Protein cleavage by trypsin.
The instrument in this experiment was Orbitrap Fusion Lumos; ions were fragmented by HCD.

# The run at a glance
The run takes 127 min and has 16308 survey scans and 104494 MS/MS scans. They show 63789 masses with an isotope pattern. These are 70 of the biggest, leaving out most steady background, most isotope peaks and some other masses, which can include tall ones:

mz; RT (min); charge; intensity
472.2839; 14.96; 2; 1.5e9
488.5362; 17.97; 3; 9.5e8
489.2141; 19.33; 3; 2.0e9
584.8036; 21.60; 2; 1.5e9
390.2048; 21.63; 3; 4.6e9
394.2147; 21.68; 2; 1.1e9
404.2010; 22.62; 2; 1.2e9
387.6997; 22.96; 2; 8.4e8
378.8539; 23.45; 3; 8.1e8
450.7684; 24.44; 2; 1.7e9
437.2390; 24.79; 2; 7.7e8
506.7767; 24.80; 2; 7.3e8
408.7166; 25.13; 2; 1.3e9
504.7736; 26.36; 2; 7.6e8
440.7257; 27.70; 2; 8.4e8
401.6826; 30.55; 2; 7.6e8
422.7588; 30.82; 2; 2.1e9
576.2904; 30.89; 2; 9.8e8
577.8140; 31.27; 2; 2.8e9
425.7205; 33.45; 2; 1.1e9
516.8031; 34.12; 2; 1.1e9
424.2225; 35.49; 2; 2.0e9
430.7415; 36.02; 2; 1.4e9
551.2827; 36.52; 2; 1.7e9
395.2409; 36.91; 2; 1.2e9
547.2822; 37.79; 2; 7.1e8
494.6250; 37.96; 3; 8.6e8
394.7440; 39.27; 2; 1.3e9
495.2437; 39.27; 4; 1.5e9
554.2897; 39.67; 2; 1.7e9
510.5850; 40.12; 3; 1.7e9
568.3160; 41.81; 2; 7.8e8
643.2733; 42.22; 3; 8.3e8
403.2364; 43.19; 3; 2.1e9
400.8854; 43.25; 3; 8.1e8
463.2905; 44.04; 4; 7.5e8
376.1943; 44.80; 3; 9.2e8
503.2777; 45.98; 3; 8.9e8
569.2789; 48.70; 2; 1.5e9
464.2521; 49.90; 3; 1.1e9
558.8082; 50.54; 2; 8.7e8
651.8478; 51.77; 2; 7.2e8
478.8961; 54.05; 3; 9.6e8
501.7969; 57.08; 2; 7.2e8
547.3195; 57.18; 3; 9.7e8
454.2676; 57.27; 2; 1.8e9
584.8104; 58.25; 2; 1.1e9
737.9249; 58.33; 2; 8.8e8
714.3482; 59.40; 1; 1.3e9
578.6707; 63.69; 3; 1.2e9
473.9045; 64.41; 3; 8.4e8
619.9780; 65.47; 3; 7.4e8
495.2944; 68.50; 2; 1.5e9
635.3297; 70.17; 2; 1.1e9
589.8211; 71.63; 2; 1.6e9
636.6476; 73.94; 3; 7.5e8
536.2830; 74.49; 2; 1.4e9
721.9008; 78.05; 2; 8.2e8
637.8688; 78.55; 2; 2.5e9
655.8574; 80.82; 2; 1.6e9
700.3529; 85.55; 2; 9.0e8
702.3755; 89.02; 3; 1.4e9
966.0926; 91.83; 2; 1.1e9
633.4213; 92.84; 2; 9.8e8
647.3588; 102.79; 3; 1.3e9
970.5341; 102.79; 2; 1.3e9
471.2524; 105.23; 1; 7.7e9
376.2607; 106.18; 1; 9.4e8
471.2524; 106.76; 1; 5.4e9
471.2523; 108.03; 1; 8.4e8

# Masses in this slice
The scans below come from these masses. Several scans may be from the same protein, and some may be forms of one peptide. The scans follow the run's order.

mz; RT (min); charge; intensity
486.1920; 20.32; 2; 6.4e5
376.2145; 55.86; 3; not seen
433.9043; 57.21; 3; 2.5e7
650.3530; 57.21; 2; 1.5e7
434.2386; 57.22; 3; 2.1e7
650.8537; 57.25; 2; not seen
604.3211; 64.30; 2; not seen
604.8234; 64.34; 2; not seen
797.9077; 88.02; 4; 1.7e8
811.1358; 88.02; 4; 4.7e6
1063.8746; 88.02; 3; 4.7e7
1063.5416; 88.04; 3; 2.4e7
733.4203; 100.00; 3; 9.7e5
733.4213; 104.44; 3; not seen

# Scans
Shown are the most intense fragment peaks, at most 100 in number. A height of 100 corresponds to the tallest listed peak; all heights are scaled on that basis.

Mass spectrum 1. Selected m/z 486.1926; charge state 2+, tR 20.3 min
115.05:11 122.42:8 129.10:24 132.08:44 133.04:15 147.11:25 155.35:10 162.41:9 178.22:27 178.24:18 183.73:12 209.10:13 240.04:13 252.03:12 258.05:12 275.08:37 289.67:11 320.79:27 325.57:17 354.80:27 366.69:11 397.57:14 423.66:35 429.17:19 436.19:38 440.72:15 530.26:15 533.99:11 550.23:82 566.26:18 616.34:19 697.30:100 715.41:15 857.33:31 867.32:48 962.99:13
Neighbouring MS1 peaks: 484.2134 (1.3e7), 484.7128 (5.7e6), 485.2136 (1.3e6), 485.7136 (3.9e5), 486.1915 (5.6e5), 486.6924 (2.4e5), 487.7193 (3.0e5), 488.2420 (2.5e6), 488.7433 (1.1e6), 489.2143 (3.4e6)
What each peak is: 129.10 = y1-H2O; 133.04 = immonium C(cam); 147.11 = y1; 258.05 = b2-NH3; 275.08 = b2; 429.17 = y6(2+); 436.19 = y3; 550.23 = y4; 697.30 = y5; 857.33 = y6
Peptide candidates:
1. NC(cam)FNC(cam)EK, probability 0.99

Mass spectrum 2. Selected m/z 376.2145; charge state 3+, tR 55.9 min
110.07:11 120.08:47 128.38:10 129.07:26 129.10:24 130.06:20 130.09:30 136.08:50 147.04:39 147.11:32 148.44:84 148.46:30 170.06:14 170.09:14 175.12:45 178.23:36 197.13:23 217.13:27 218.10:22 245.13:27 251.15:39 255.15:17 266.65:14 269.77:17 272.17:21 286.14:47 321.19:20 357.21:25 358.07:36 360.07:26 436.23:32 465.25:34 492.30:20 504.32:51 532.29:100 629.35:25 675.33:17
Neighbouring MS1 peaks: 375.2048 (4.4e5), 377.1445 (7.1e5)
What each peak is: 136.08 = immonium Y; 175.12 = y1; 255.15 = y2-NH3; 266.65 = y4(2+); 272.17 = y2; 286.14 = b3; 532.29 = y4; 629.35 = y5
Peptide candidates:
1. VDAVIPPYPR, probability 0.98

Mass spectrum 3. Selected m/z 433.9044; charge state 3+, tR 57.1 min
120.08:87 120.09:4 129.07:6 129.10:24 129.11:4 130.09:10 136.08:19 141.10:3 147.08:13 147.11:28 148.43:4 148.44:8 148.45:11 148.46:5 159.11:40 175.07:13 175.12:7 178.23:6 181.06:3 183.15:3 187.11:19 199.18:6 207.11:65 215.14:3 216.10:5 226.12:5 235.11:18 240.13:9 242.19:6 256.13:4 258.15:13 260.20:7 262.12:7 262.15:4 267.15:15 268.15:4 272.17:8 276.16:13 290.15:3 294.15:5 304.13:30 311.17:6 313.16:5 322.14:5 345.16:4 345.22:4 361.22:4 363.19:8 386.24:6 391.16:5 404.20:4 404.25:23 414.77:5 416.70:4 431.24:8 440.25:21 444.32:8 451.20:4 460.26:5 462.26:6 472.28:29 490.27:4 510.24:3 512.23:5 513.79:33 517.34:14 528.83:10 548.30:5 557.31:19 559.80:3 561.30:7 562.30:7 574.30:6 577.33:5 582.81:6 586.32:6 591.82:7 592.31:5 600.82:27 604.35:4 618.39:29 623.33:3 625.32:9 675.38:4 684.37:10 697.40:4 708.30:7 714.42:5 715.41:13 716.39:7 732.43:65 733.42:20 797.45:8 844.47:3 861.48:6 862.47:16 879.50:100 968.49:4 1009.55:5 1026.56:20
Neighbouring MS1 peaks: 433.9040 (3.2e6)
What each peak is: 120.08 = immonium F; 129.10 = y1-H2O; 130.09 = y1-NH3; 147.08 = int SS-CO; 147.11 = y1; 159.11 = a2; 175.07 = int SS; 187.11 = b2; 207.11 = int SF-CO; 215.14 = int TL; 216.10 = int NT; 235.11 = int SF; 242.19 = int LK; 256.13 = b3-H2O; 258.15 = y2-H2O; 262.12 = int FN; 276.16 = y2; 304.13 = int SSF-H2O; 322.14 = int SSF; 386.24 = y3-H2O; 404.25 = y3; 431.24 = y7-H2O(2+); 440.25 = y7(2+); 510.24 = int FFNT; 513.79 = y8(2+); 517.34 = y4; 548.30 = y9-H2O(2+); 557.31 = y9(2+); 591.82 = y10-H2O(2+); 592.31 = y10-NH3(2+); 600.82 = y10(2+); 618.39 = y5; 714.42 = y6-H2O; 715.41 = y6-NH3; 732.43 = y6; 861.48 = y7-H2O; 862.47 = y7-NH3; 879.50 = y7; 1026.56 = y8
Peptide candidates:
1. VSSFFNTLKEK, probability 0.99

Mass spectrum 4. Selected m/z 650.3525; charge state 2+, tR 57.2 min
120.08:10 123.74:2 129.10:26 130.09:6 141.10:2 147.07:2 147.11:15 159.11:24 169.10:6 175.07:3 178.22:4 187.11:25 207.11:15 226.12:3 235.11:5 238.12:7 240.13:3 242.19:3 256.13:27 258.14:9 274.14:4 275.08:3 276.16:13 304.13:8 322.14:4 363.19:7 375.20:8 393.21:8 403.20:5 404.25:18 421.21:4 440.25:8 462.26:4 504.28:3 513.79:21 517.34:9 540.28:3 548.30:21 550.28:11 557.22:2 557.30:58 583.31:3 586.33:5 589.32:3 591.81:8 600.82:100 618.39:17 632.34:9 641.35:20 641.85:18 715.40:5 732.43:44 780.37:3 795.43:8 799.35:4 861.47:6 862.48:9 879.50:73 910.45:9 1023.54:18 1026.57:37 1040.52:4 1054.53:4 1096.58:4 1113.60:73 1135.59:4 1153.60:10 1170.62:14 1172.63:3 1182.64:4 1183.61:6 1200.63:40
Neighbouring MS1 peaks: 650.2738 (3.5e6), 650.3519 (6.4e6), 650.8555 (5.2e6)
The same neutral mass as scan 3, at another charge and at about the same time. Recurring here: scan 3's y5, y6, y7, y7(2+), y8, y8(2+), y9(2+) and y10(2+).
What each peak is: 120.08 = immonium F; 129.10 = y1-H2O; 130.09 = y1-NH3; 147.11 = y1; 159.11 = a2; 169.10 = b2-H2O; 187.11 = b2; 207.11 = int SF-CO; 235.11 = int SF; 242.19 = int LK; 256.13 = b3-H2O; 258.14 = y2-H2O; 274.14 = b3; 276.16 = y2; 304.13 = int SSF-H2O; 322.14 = int SSF; 393.21 = a4; 403.20 = b4-H2O; 404.25 = y3; 421.21 = b4; 440.25 = y7(2+); 513.79 = y8(2+); 517.34 = y4; 548.30 = y9-H2O(2+); 557.30 = y9(2+); 591.81 = y10-H2O(2+); 600.82 = y10(2+); 618.39 = y5; 641.35 = precursor-H2O(2+); 641.85 = precursor-NH3(2+); 715.40 = y6-NH3; 732.43 = y6; 862.48 = y7-NH3; 879.50 = y7; 1026.57 = y8; 1113.60 = y9; 1135.59 = b10-H2O; 1183.61 = y10-NH3; 1200.63 = y10
Peptide candidates:
1. VSSFFNTLKEK, probability 0.99

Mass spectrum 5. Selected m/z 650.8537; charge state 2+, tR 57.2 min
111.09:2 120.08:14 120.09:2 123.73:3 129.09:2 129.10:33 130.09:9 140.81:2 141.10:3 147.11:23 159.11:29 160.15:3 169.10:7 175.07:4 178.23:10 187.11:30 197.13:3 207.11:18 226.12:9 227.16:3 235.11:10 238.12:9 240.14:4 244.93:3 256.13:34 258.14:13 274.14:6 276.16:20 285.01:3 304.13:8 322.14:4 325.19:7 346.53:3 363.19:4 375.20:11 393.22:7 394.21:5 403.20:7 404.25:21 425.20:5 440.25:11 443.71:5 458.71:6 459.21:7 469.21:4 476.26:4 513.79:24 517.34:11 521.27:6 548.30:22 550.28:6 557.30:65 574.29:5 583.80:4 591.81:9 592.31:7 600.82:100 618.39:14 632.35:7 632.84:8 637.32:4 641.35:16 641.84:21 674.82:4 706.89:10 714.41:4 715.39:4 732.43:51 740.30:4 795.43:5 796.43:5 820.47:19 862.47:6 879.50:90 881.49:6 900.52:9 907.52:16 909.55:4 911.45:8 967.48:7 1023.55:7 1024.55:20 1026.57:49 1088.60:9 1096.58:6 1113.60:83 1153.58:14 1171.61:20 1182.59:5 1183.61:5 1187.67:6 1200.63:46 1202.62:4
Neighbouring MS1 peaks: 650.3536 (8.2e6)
What each peak is: 120.08 = immonium F; 129.10 = y1-H2O; 130.09 = y1-NH3; 147.11 = y1; 159.11 = a2; 169.10 = b2-H2O; 175.07 = int SS; 187.11 = b2; 207.11 = int SF-CO; 235.11 = int SF; 256.13 = b3-H2O; 258.14 = y2-H2O; 274.14 = b3; 276.16 = y2; 304.13 = int SSF-H2O; 322.14 = int SSF; 403.20 = b4-H2O; 404.25 = y3; 440.25 = y7(2+); 469.21 = int SSFF; 476.26 = int FNTL; 513.79 = y8(2+); 517.34 = y4; 548.30 = y9-H2O(2+); 557.30 = y9(2+); 591.81 = y10-H2O(2+); 592.31 = y10-NH3(2+); 600.82 = y10(2+); 618.39 = y5; 641.35 = precursor-H2O(2+); 641.84 = precursor-NH3(2+); 714.41 = y6-H2O; 715.39 = y6-NH3; 732.43 = y6; 862.47 = y7-NH3; 879.50 = y7; 1024.55 = b9; 1026.57 = y8; 1096.58 = y9-NH3; 1113.60 = y9; 1153.58 = b10; 1183.61 = y10-NH3; 1200.63 = y10
Peptide candidates:
1. VSSFFNTLKEK with an M+1 precursor, probability 0.99

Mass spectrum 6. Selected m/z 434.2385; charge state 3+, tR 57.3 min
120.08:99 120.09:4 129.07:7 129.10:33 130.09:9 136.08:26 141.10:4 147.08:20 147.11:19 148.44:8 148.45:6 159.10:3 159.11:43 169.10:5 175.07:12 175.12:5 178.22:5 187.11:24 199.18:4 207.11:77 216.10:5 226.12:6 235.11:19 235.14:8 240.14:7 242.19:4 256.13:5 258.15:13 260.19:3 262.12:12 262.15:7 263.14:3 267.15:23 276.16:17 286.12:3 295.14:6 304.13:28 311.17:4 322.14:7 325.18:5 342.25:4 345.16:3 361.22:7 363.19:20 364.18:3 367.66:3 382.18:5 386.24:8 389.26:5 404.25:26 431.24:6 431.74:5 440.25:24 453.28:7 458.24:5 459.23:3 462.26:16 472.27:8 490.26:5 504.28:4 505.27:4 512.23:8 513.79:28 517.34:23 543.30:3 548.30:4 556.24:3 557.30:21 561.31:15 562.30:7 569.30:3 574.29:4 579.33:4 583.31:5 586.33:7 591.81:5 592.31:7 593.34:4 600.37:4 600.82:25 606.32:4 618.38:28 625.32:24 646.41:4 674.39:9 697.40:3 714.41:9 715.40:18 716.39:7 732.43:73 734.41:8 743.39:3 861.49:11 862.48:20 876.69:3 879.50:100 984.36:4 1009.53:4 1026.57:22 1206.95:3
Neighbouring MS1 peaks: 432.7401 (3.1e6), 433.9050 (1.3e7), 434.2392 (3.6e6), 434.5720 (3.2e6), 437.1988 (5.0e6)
What each peak is: 120.08 = immonium F; 129.10 = y1-H2O; 130.09 = y1-NH3; 147.08 = int SS-CO; 147.11 = y1; 159.11 = a2; 169.10 = b2-H2O; 175.07 = int SS; 187.11 = b2; 207.11 = int SF-CO; 216.10 = int NT; 235.11 = int SF; 242.19 = int LK; 256.13 = b3-H2O; 258.15 = y2-H2O; 262.12 = int FN; 267.15 = int FF-CO; 276.16 = y2; 295.14 = int FF; 304.13 = int SSF-H2O; 322.14 = int SSF; 382.18 = int SFF; 386.24 = y3-H2O; 404.25 = y3; 431.24 = y7-H2O(2+); 431.74 = y7-NH3(2+); 440.25 = y7(2+); 505.27 = y8-NH3(2+); 513.79 = y8(2+); 517.34 = y4; 548.30 = y9-H2O(2+); 557.30 = y9(2+); 591.81 = y10-H2O(2+); 592.31 = y10-H2O(2+)+i; 600.37 = y5-H2O; 600.82 = y10(2+); 618.38 = y5; 714.41 = y6-H2O; 715.40 = y6-NH3; 732.43 = y6; 861.49 = y7-H2O; 862.48 = y7-NH3; 879.50 = y7; 1009.53 = y8-NH3; 1026.57 = y8
Peptide candidates:
1. VSSFFNTLKEK with an M+1 precursor, probability 0.99

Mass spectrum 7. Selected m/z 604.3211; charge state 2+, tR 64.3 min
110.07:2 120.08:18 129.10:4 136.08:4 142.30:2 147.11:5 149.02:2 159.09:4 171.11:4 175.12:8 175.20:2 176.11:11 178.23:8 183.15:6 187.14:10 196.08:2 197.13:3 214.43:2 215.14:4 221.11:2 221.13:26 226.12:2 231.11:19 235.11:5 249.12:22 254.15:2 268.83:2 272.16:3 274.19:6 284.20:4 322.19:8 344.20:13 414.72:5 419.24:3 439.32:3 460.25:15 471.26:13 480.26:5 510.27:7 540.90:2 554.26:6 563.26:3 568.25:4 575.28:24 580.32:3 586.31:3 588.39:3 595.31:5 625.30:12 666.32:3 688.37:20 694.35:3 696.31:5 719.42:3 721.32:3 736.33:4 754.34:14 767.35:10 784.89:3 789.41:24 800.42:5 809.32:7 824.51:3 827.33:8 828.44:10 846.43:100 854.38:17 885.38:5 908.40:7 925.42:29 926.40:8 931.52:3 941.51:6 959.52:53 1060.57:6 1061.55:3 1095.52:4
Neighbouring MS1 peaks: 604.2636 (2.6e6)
What each peak is: 120.08 = immonium F; 171.11 = int IG; 175.12 = y1; 187.14 = int TI-CO; 197.13 = int TI-H2O; 215.14 = int TI; 221.13 = a2; 231.11 = b2-H2O; 249.12 = b2; 254.15 = int TIG-H2O; 272.16 = int TIG; 274.19 = y2; 344.20 = b3-H2O; 414.72 = y8-H2O(2+); 419.24 = b4; 460.25 = y4; 471.26 = y9-H2O(2+); 480.26 = y9(2+); 575.28 = y5; 595.31 = precursor-H2O(2+); 688.37 = y6; 789.41 = y7; 846.43 = y8; 941.51 = y9-H2O; 959.52 = y9; 1060.57 = y10
Peptide candidates:
1. FTIGTIDGEVR, probability 0.99

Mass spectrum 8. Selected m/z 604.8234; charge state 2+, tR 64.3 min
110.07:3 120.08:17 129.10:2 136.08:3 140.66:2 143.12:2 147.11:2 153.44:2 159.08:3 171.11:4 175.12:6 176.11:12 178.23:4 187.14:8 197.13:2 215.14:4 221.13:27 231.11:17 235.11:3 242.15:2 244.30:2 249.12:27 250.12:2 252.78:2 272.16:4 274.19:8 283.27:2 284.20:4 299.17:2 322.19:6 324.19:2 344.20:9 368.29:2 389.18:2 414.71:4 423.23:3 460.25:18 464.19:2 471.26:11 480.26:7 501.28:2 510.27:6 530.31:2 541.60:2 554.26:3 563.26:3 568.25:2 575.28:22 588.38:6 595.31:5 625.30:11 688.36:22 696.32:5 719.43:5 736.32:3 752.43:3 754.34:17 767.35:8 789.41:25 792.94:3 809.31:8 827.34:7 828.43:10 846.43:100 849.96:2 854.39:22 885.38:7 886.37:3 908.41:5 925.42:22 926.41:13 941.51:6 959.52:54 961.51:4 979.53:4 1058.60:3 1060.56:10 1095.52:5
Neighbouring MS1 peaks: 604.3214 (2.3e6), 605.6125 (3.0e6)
What each peak is: 120.08 = immonium F; 143.12 = int IG-CO; 159.08 = int GT; 171.11 = int IG; 175.12 = y1; 187.14 = int TI-CO; 197.13 = int TI-H2O; 215.14 = int TI; 221.13 = a2; 231.11 = b2-H2O; 249.12 = b2; 272.16 = int TIG; 274.19 = y2; 344.20 = b3-H2O; 414.71 = y8-H2O(2+); 460.25 = y4; 471.26 = y9-H2O(2+); 480.26 = y9(2+); 575.28 = y5; 595.31 = precursor-H2O(2+); 688.36 = y6; 789.41 = y7; 828.43 = y8-H2O; 846.43 = y8; 941.51 = y9-H2O; 959.52 = y9; 1060.56 = y10
Peptide candidates:
1. FTIGTIDGEVR with an M+1 precursor, probability 0.99

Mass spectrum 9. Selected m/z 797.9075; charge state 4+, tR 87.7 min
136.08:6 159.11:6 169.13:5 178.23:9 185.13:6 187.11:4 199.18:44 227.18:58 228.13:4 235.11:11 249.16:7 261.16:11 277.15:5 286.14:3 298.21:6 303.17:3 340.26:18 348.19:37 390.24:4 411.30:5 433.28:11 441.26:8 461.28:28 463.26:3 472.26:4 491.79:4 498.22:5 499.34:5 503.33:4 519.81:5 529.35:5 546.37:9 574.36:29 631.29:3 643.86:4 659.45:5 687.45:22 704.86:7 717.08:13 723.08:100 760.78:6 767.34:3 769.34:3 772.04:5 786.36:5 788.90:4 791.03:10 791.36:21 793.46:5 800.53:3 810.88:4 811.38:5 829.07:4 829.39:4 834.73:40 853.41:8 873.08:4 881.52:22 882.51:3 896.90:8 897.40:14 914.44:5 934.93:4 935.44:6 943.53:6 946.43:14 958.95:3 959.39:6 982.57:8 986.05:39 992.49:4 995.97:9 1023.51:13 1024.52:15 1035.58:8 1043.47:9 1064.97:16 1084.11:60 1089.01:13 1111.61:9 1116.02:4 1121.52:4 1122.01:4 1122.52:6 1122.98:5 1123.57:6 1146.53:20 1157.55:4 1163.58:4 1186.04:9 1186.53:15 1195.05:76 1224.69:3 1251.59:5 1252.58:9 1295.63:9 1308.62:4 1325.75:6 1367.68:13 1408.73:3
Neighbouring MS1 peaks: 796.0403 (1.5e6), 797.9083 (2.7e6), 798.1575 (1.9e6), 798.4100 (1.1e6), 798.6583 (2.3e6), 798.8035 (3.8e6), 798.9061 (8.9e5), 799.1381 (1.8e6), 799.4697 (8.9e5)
What each peak is: 136.08 = immonium Y; 199.18 = a2; 227.18 = b2; 261.16 = y2; 286.14 = int GEV; 298.21 = int AIL; 340.26 = b3; 348.19 = int IYA; 390.24 = int LIY; 461.28 = int LIYA; 498.22 = int PDGEV; 503.33 = b4; 546.37 = a5; 574.36 = b5; 631.29 = y16(3+); 659.45 = a6; 687.45 = b6; 769.34 = y6-NH3; 786.36 = y6; 800.53 = b7; 810.88 = y13(2+); 811.38 = y13(2+)+i; 834.73 = y22(3+); 896.90 = y15(2+); 897.40 = y7-H2O; 946.43 = y16(2+); 995.97 = y17(2+); 1089.01 = y19(2+); 1146.53 = y20(2+); 1186.04 = y21-H2O(2+); 1186.53 = y21-NH3(2+); 1195.05 = y21(2+); 1251.59 = y22(2+)
Peptide candidates:
1. LLIYAILPDGEVVGDSARYEVEHC(cam)LDNK, probability 0.99

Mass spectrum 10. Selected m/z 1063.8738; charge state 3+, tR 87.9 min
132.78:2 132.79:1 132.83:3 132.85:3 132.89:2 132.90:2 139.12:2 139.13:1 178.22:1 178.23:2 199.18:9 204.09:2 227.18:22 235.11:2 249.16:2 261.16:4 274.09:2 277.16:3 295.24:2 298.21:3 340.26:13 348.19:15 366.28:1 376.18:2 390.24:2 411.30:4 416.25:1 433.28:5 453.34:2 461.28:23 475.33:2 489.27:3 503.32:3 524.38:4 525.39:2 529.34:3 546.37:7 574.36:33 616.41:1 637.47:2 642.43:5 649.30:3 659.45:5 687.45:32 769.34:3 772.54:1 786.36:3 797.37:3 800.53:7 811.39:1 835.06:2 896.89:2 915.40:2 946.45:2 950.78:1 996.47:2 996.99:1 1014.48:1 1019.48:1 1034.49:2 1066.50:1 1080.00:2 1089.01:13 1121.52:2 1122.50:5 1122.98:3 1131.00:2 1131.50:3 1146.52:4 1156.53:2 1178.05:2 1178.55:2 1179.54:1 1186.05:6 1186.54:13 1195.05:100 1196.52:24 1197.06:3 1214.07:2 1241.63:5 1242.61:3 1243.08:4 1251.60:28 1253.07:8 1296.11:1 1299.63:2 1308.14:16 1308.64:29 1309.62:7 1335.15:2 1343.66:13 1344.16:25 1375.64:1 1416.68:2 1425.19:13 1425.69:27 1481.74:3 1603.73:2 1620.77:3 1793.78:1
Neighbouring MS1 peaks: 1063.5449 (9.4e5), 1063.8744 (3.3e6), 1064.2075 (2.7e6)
What each peak is: 199.18 = a2; 227.18 = b2; 235.11 = int YA; 249.16 = int IY-CO; 261.16 = y2; 277.16 = int IY; 298.21 = int AIL; 340.26 = b3; 348.19 = int IYA; 376.18 = y3; 390.24 = int LIY; 461.28 = int LIYA; 475.33 = a4; 489.27 = y4; 503.32 = b4; 546.37 = a5; 574.36 = b5; 649.30 = y5; 659.45 = a6; 687.45 = b6; 769.34 = y6-NH3; 772.54 = a7; 786.36 = y6; 800.53 = b7; 896.89 = y15(2+); 915.40 = y7; 946.45 = y16(2+); 996.47 = y8-H2O; 1014.48 = y8; 1080.00 = y19-H2O(2+); 1089.01 = y19(2+); 1146.52 = y20(2+); 1186.05 = y21-H2O(2+); 1186.54 = y21-NH3(2+); 1195.05 = y21(2+); 1243.08 = y22-NH3(2+); 1251.60 = y22(2+); 1299.63 = y23-NH3(2+); 1308.14 = y23(2+); 1308.64 = y23(2+)+i; 1335.15 = y24-NH3(2+); 1343.66 = y24(2+); 1344.16 = y24(2+)+i; 1416.68 = y25-NH3(2+); 1425.19 = y25(2+); 1425.69 = y25(2+)+i; 1481.74 = y26(2+); 1603.73 = y13-NH3; 1620.77 = y13
Peptide candidates:
1. LLIYAILPDGEVVGDSARYEVEHC(cam)LDNK with an M+1 precursor, probability 0.99

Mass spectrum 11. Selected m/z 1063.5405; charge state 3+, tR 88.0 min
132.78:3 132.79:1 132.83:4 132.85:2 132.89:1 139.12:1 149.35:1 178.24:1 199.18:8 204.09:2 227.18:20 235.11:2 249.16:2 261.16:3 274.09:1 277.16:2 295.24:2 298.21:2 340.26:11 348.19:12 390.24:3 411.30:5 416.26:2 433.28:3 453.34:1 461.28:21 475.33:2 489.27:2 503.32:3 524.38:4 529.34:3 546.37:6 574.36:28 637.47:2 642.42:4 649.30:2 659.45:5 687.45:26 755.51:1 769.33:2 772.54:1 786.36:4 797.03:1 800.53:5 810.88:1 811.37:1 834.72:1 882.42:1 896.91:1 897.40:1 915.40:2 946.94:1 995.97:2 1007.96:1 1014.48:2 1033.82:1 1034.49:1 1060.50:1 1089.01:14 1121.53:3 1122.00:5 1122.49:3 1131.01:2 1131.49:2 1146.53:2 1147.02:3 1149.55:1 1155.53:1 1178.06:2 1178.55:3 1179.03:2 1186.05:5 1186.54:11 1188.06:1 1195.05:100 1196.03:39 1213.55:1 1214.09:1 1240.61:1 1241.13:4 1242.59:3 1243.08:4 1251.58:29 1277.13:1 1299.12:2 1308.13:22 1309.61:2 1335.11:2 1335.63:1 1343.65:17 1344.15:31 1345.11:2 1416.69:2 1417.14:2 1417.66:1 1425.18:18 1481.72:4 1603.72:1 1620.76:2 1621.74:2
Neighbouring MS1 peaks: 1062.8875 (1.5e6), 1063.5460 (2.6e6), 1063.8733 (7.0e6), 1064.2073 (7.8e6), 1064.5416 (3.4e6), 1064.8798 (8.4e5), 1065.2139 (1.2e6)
Same neutral mass as scan 9, in a different charge state and at about the same time. The peaks in common include scan 9's y6, y13(2+), y15(2+), y17(2+), y19(2+), y20(2+), y21(2+) and y22(2+).
What each peak is: 199.18 = a2; 227.18 = b2; 235.11 = int YA; 249.16 = int IY-CO; 261.16 = y2; 277.16 = int IY; 298.21 = int AIL; 340.26 = b3; 348.19 = int IYA; 390.24 = int LIY; 461.28 = int LIYA; 475.33 = a4; 489.27 = y4; 503.32 = b4; 546.37 = a5; 574.36 = b5; 649.30 = y5; 659.45 = a6; 687.45 = b6; 769.33 = y6-NH3; 772.54 = a7; 786.36 = y6; 800.53 = b7; 810.88 = y13(2+); 896.91 = y15(2+); 897.40 = y7-H2O; 915.40 = y7; 995.97 = y17(2+); 1014.48 = y8; 1060.50 = y18(2+); 1089.01 = y19(2+); 1146.53 = y20(2+); 1186.05 = y21-H2O(2+); 1186.54 = y21-NH3(2+); 1195.05 = y21(2+); 1242.59 = y22-H2O(2+); 1243.08 = y22-NH3(2+); 1251.58 = y22(2+); 1299.12 = y23-H2O(2+); 1308.13 = y23(2+); 1343.65 = y24(2+); 1344.15 = y24(2+)+i; 1425.18 = y25(2+); 1481.72 = y26(2+); 1603.72 = y13-NH3; 1620.76 = y13
Peptide candidates:
1. LLIYAILPDGEVVGDSARYEVEHC(cam)LDNK, probability 0.99

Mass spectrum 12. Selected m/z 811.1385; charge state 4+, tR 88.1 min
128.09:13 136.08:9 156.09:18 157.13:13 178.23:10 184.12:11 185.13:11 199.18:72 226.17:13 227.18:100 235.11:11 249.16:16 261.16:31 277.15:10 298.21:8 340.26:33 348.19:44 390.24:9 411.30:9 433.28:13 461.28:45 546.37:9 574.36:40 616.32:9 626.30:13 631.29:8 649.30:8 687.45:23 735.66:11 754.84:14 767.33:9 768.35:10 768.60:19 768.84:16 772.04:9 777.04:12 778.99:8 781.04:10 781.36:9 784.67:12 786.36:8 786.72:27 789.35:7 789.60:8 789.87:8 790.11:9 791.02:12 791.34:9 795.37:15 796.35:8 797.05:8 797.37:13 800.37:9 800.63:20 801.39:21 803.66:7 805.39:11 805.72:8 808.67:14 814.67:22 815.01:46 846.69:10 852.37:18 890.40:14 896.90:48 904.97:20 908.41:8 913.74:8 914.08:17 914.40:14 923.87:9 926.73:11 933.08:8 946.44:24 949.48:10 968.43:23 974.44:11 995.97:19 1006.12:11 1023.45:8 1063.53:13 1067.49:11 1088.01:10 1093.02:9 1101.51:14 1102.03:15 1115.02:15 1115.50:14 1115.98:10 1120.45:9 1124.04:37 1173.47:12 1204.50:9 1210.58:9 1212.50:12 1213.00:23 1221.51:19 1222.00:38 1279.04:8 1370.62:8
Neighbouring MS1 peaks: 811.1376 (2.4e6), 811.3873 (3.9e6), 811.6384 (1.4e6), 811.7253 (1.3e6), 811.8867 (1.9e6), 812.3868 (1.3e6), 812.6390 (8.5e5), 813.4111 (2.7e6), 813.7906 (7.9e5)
What each peak is: 136.08 = immonium Y; 199.18 = a2; 227.18 = b2; 261.16 = y2; 298.21 = int AIL; 340.26 = b3; 348.19 = int IYA; 390.24 = int LIY; 461.28 = int LIYA; 546.37 = a5; 574.36 = b5; 631.29 = y16(3+); 649.30 = y5; 687.45 = b6; 768.35 = y6-H2O; 786.36 = y6; 814.67 = y21(3+); 815.01 = y21(3+)+i; 852.37 = y22(3+); 896.90 = y15(2+); 913.74 = y24(3+); 946.44 = y16(2+); 995.97 = y17(2+); 1212.50 = y21-H2O(2+); 1213.00 = y21-NH3(2+); 1221.51 = y21(2+)
Peptide candidates:
1. LLIYAILPDGEVVGDSARYEVEHC(cam)LDNK with an iron(III) ion in place of three protons (+52.911 Da); the site is not settled, probability 0.40

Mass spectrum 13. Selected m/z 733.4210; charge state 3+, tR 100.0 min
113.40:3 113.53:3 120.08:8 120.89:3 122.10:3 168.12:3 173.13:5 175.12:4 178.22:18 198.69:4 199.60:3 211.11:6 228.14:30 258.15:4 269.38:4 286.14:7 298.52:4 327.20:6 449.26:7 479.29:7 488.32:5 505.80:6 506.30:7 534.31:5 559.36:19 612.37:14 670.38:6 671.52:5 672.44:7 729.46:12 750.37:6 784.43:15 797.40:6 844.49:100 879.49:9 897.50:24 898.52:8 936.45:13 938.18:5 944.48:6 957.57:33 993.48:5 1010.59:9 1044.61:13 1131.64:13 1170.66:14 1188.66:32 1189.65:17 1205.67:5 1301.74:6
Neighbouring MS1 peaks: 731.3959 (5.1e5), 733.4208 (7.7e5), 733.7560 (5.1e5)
What each peak is: 175.12 = y1; 211.11 = b2-NH3; 228.14 = b2; 258.15 = int LGS; 286.14 = int IGD; 327.20 = b3; 479.29 = y9(2+); 488.32 = y4; 559.36 = y5; 612.37 = b6; 672.44 = y6; 729.46 = y7; 784.43 = b8; 844.49 = y8; 879.49 = b9-H2O; 897.50 = b9; 957.57 = y9; 1010.59 = b10; 1044.61 = y10; 1131.64 = y11; 1170.66 = y12-H2O; 1188.66 = y12; 1301.74 = y13
Peptide candidates:
1. VQVTAIGDILGSSIN(deam)GLASLIR, probability 0.99

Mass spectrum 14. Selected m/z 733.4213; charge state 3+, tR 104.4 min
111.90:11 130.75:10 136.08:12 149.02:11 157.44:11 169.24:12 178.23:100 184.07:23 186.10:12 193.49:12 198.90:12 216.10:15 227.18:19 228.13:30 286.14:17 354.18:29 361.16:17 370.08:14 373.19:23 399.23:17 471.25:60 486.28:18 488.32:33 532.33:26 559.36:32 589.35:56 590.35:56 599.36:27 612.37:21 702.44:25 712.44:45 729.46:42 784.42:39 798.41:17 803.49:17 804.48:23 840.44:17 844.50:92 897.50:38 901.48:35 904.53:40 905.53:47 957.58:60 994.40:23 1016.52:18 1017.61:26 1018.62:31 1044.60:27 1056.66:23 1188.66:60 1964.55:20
The same precursor as scan 13, but 4 min later. The peaks in common include scan 13's b9, y4, y5, y7, y8, y9, y10 and y12.
What each peak is: 228.13 = b2; 399.23 = int IGDI; 488.32 = y4; 559.36 = y5; 612.37 = b6; 712.44 = y7-NH3; 729.46 = y7; 784.42 = b8; 844.50 = y8; 897.50 = b9; 957.58 = y9; 1044.60 = y10; 1188.66 = y12
Peptide candidates:
1. VQVTAIGDILGSSIN(deam)GLASLIR, probability 0.99

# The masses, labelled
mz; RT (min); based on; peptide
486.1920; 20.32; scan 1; NC(cam)FNC(cam)EK
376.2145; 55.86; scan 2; VDAVIPPYPR
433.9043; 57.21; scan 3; VSSFFNTLKEK
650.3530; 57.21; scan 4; VSSFFNTLKEK
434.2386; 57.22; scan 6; VSSFFNTLKEK with an M+1 precursor
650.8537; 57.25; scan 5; VSSFFNTLKEK with an M+1 precursor
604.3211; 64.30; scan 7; FTIGTIDGEVR
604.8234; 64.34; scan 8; FTIGTIDGEVR with an M+1 precursor
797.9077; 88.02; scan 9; LLIYAILPDGEVVGDSARYEVEHC(cam)LDNK
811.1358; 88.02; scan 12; LLIYAILPDGEVVGDSARYEVEHC(cam)LDNK and an iron(III) ion in place of three protons (+52.911 Da), position not fixed by the fragments (only a guess)
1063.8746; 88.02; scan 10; LLIYAILPDGEVVGDSARYEVEHC(cam)LDNK with an M+1 precursor
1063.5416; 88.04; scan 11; LLIYAILPDGEVVGDSARYEVEHC(cam)LDNK
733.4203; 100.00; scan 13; VQVTAIGDILGSSIN(deam)GLASLIR
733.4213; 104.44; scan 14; VQVTAIGDILGSSIN(deam)GLASLIR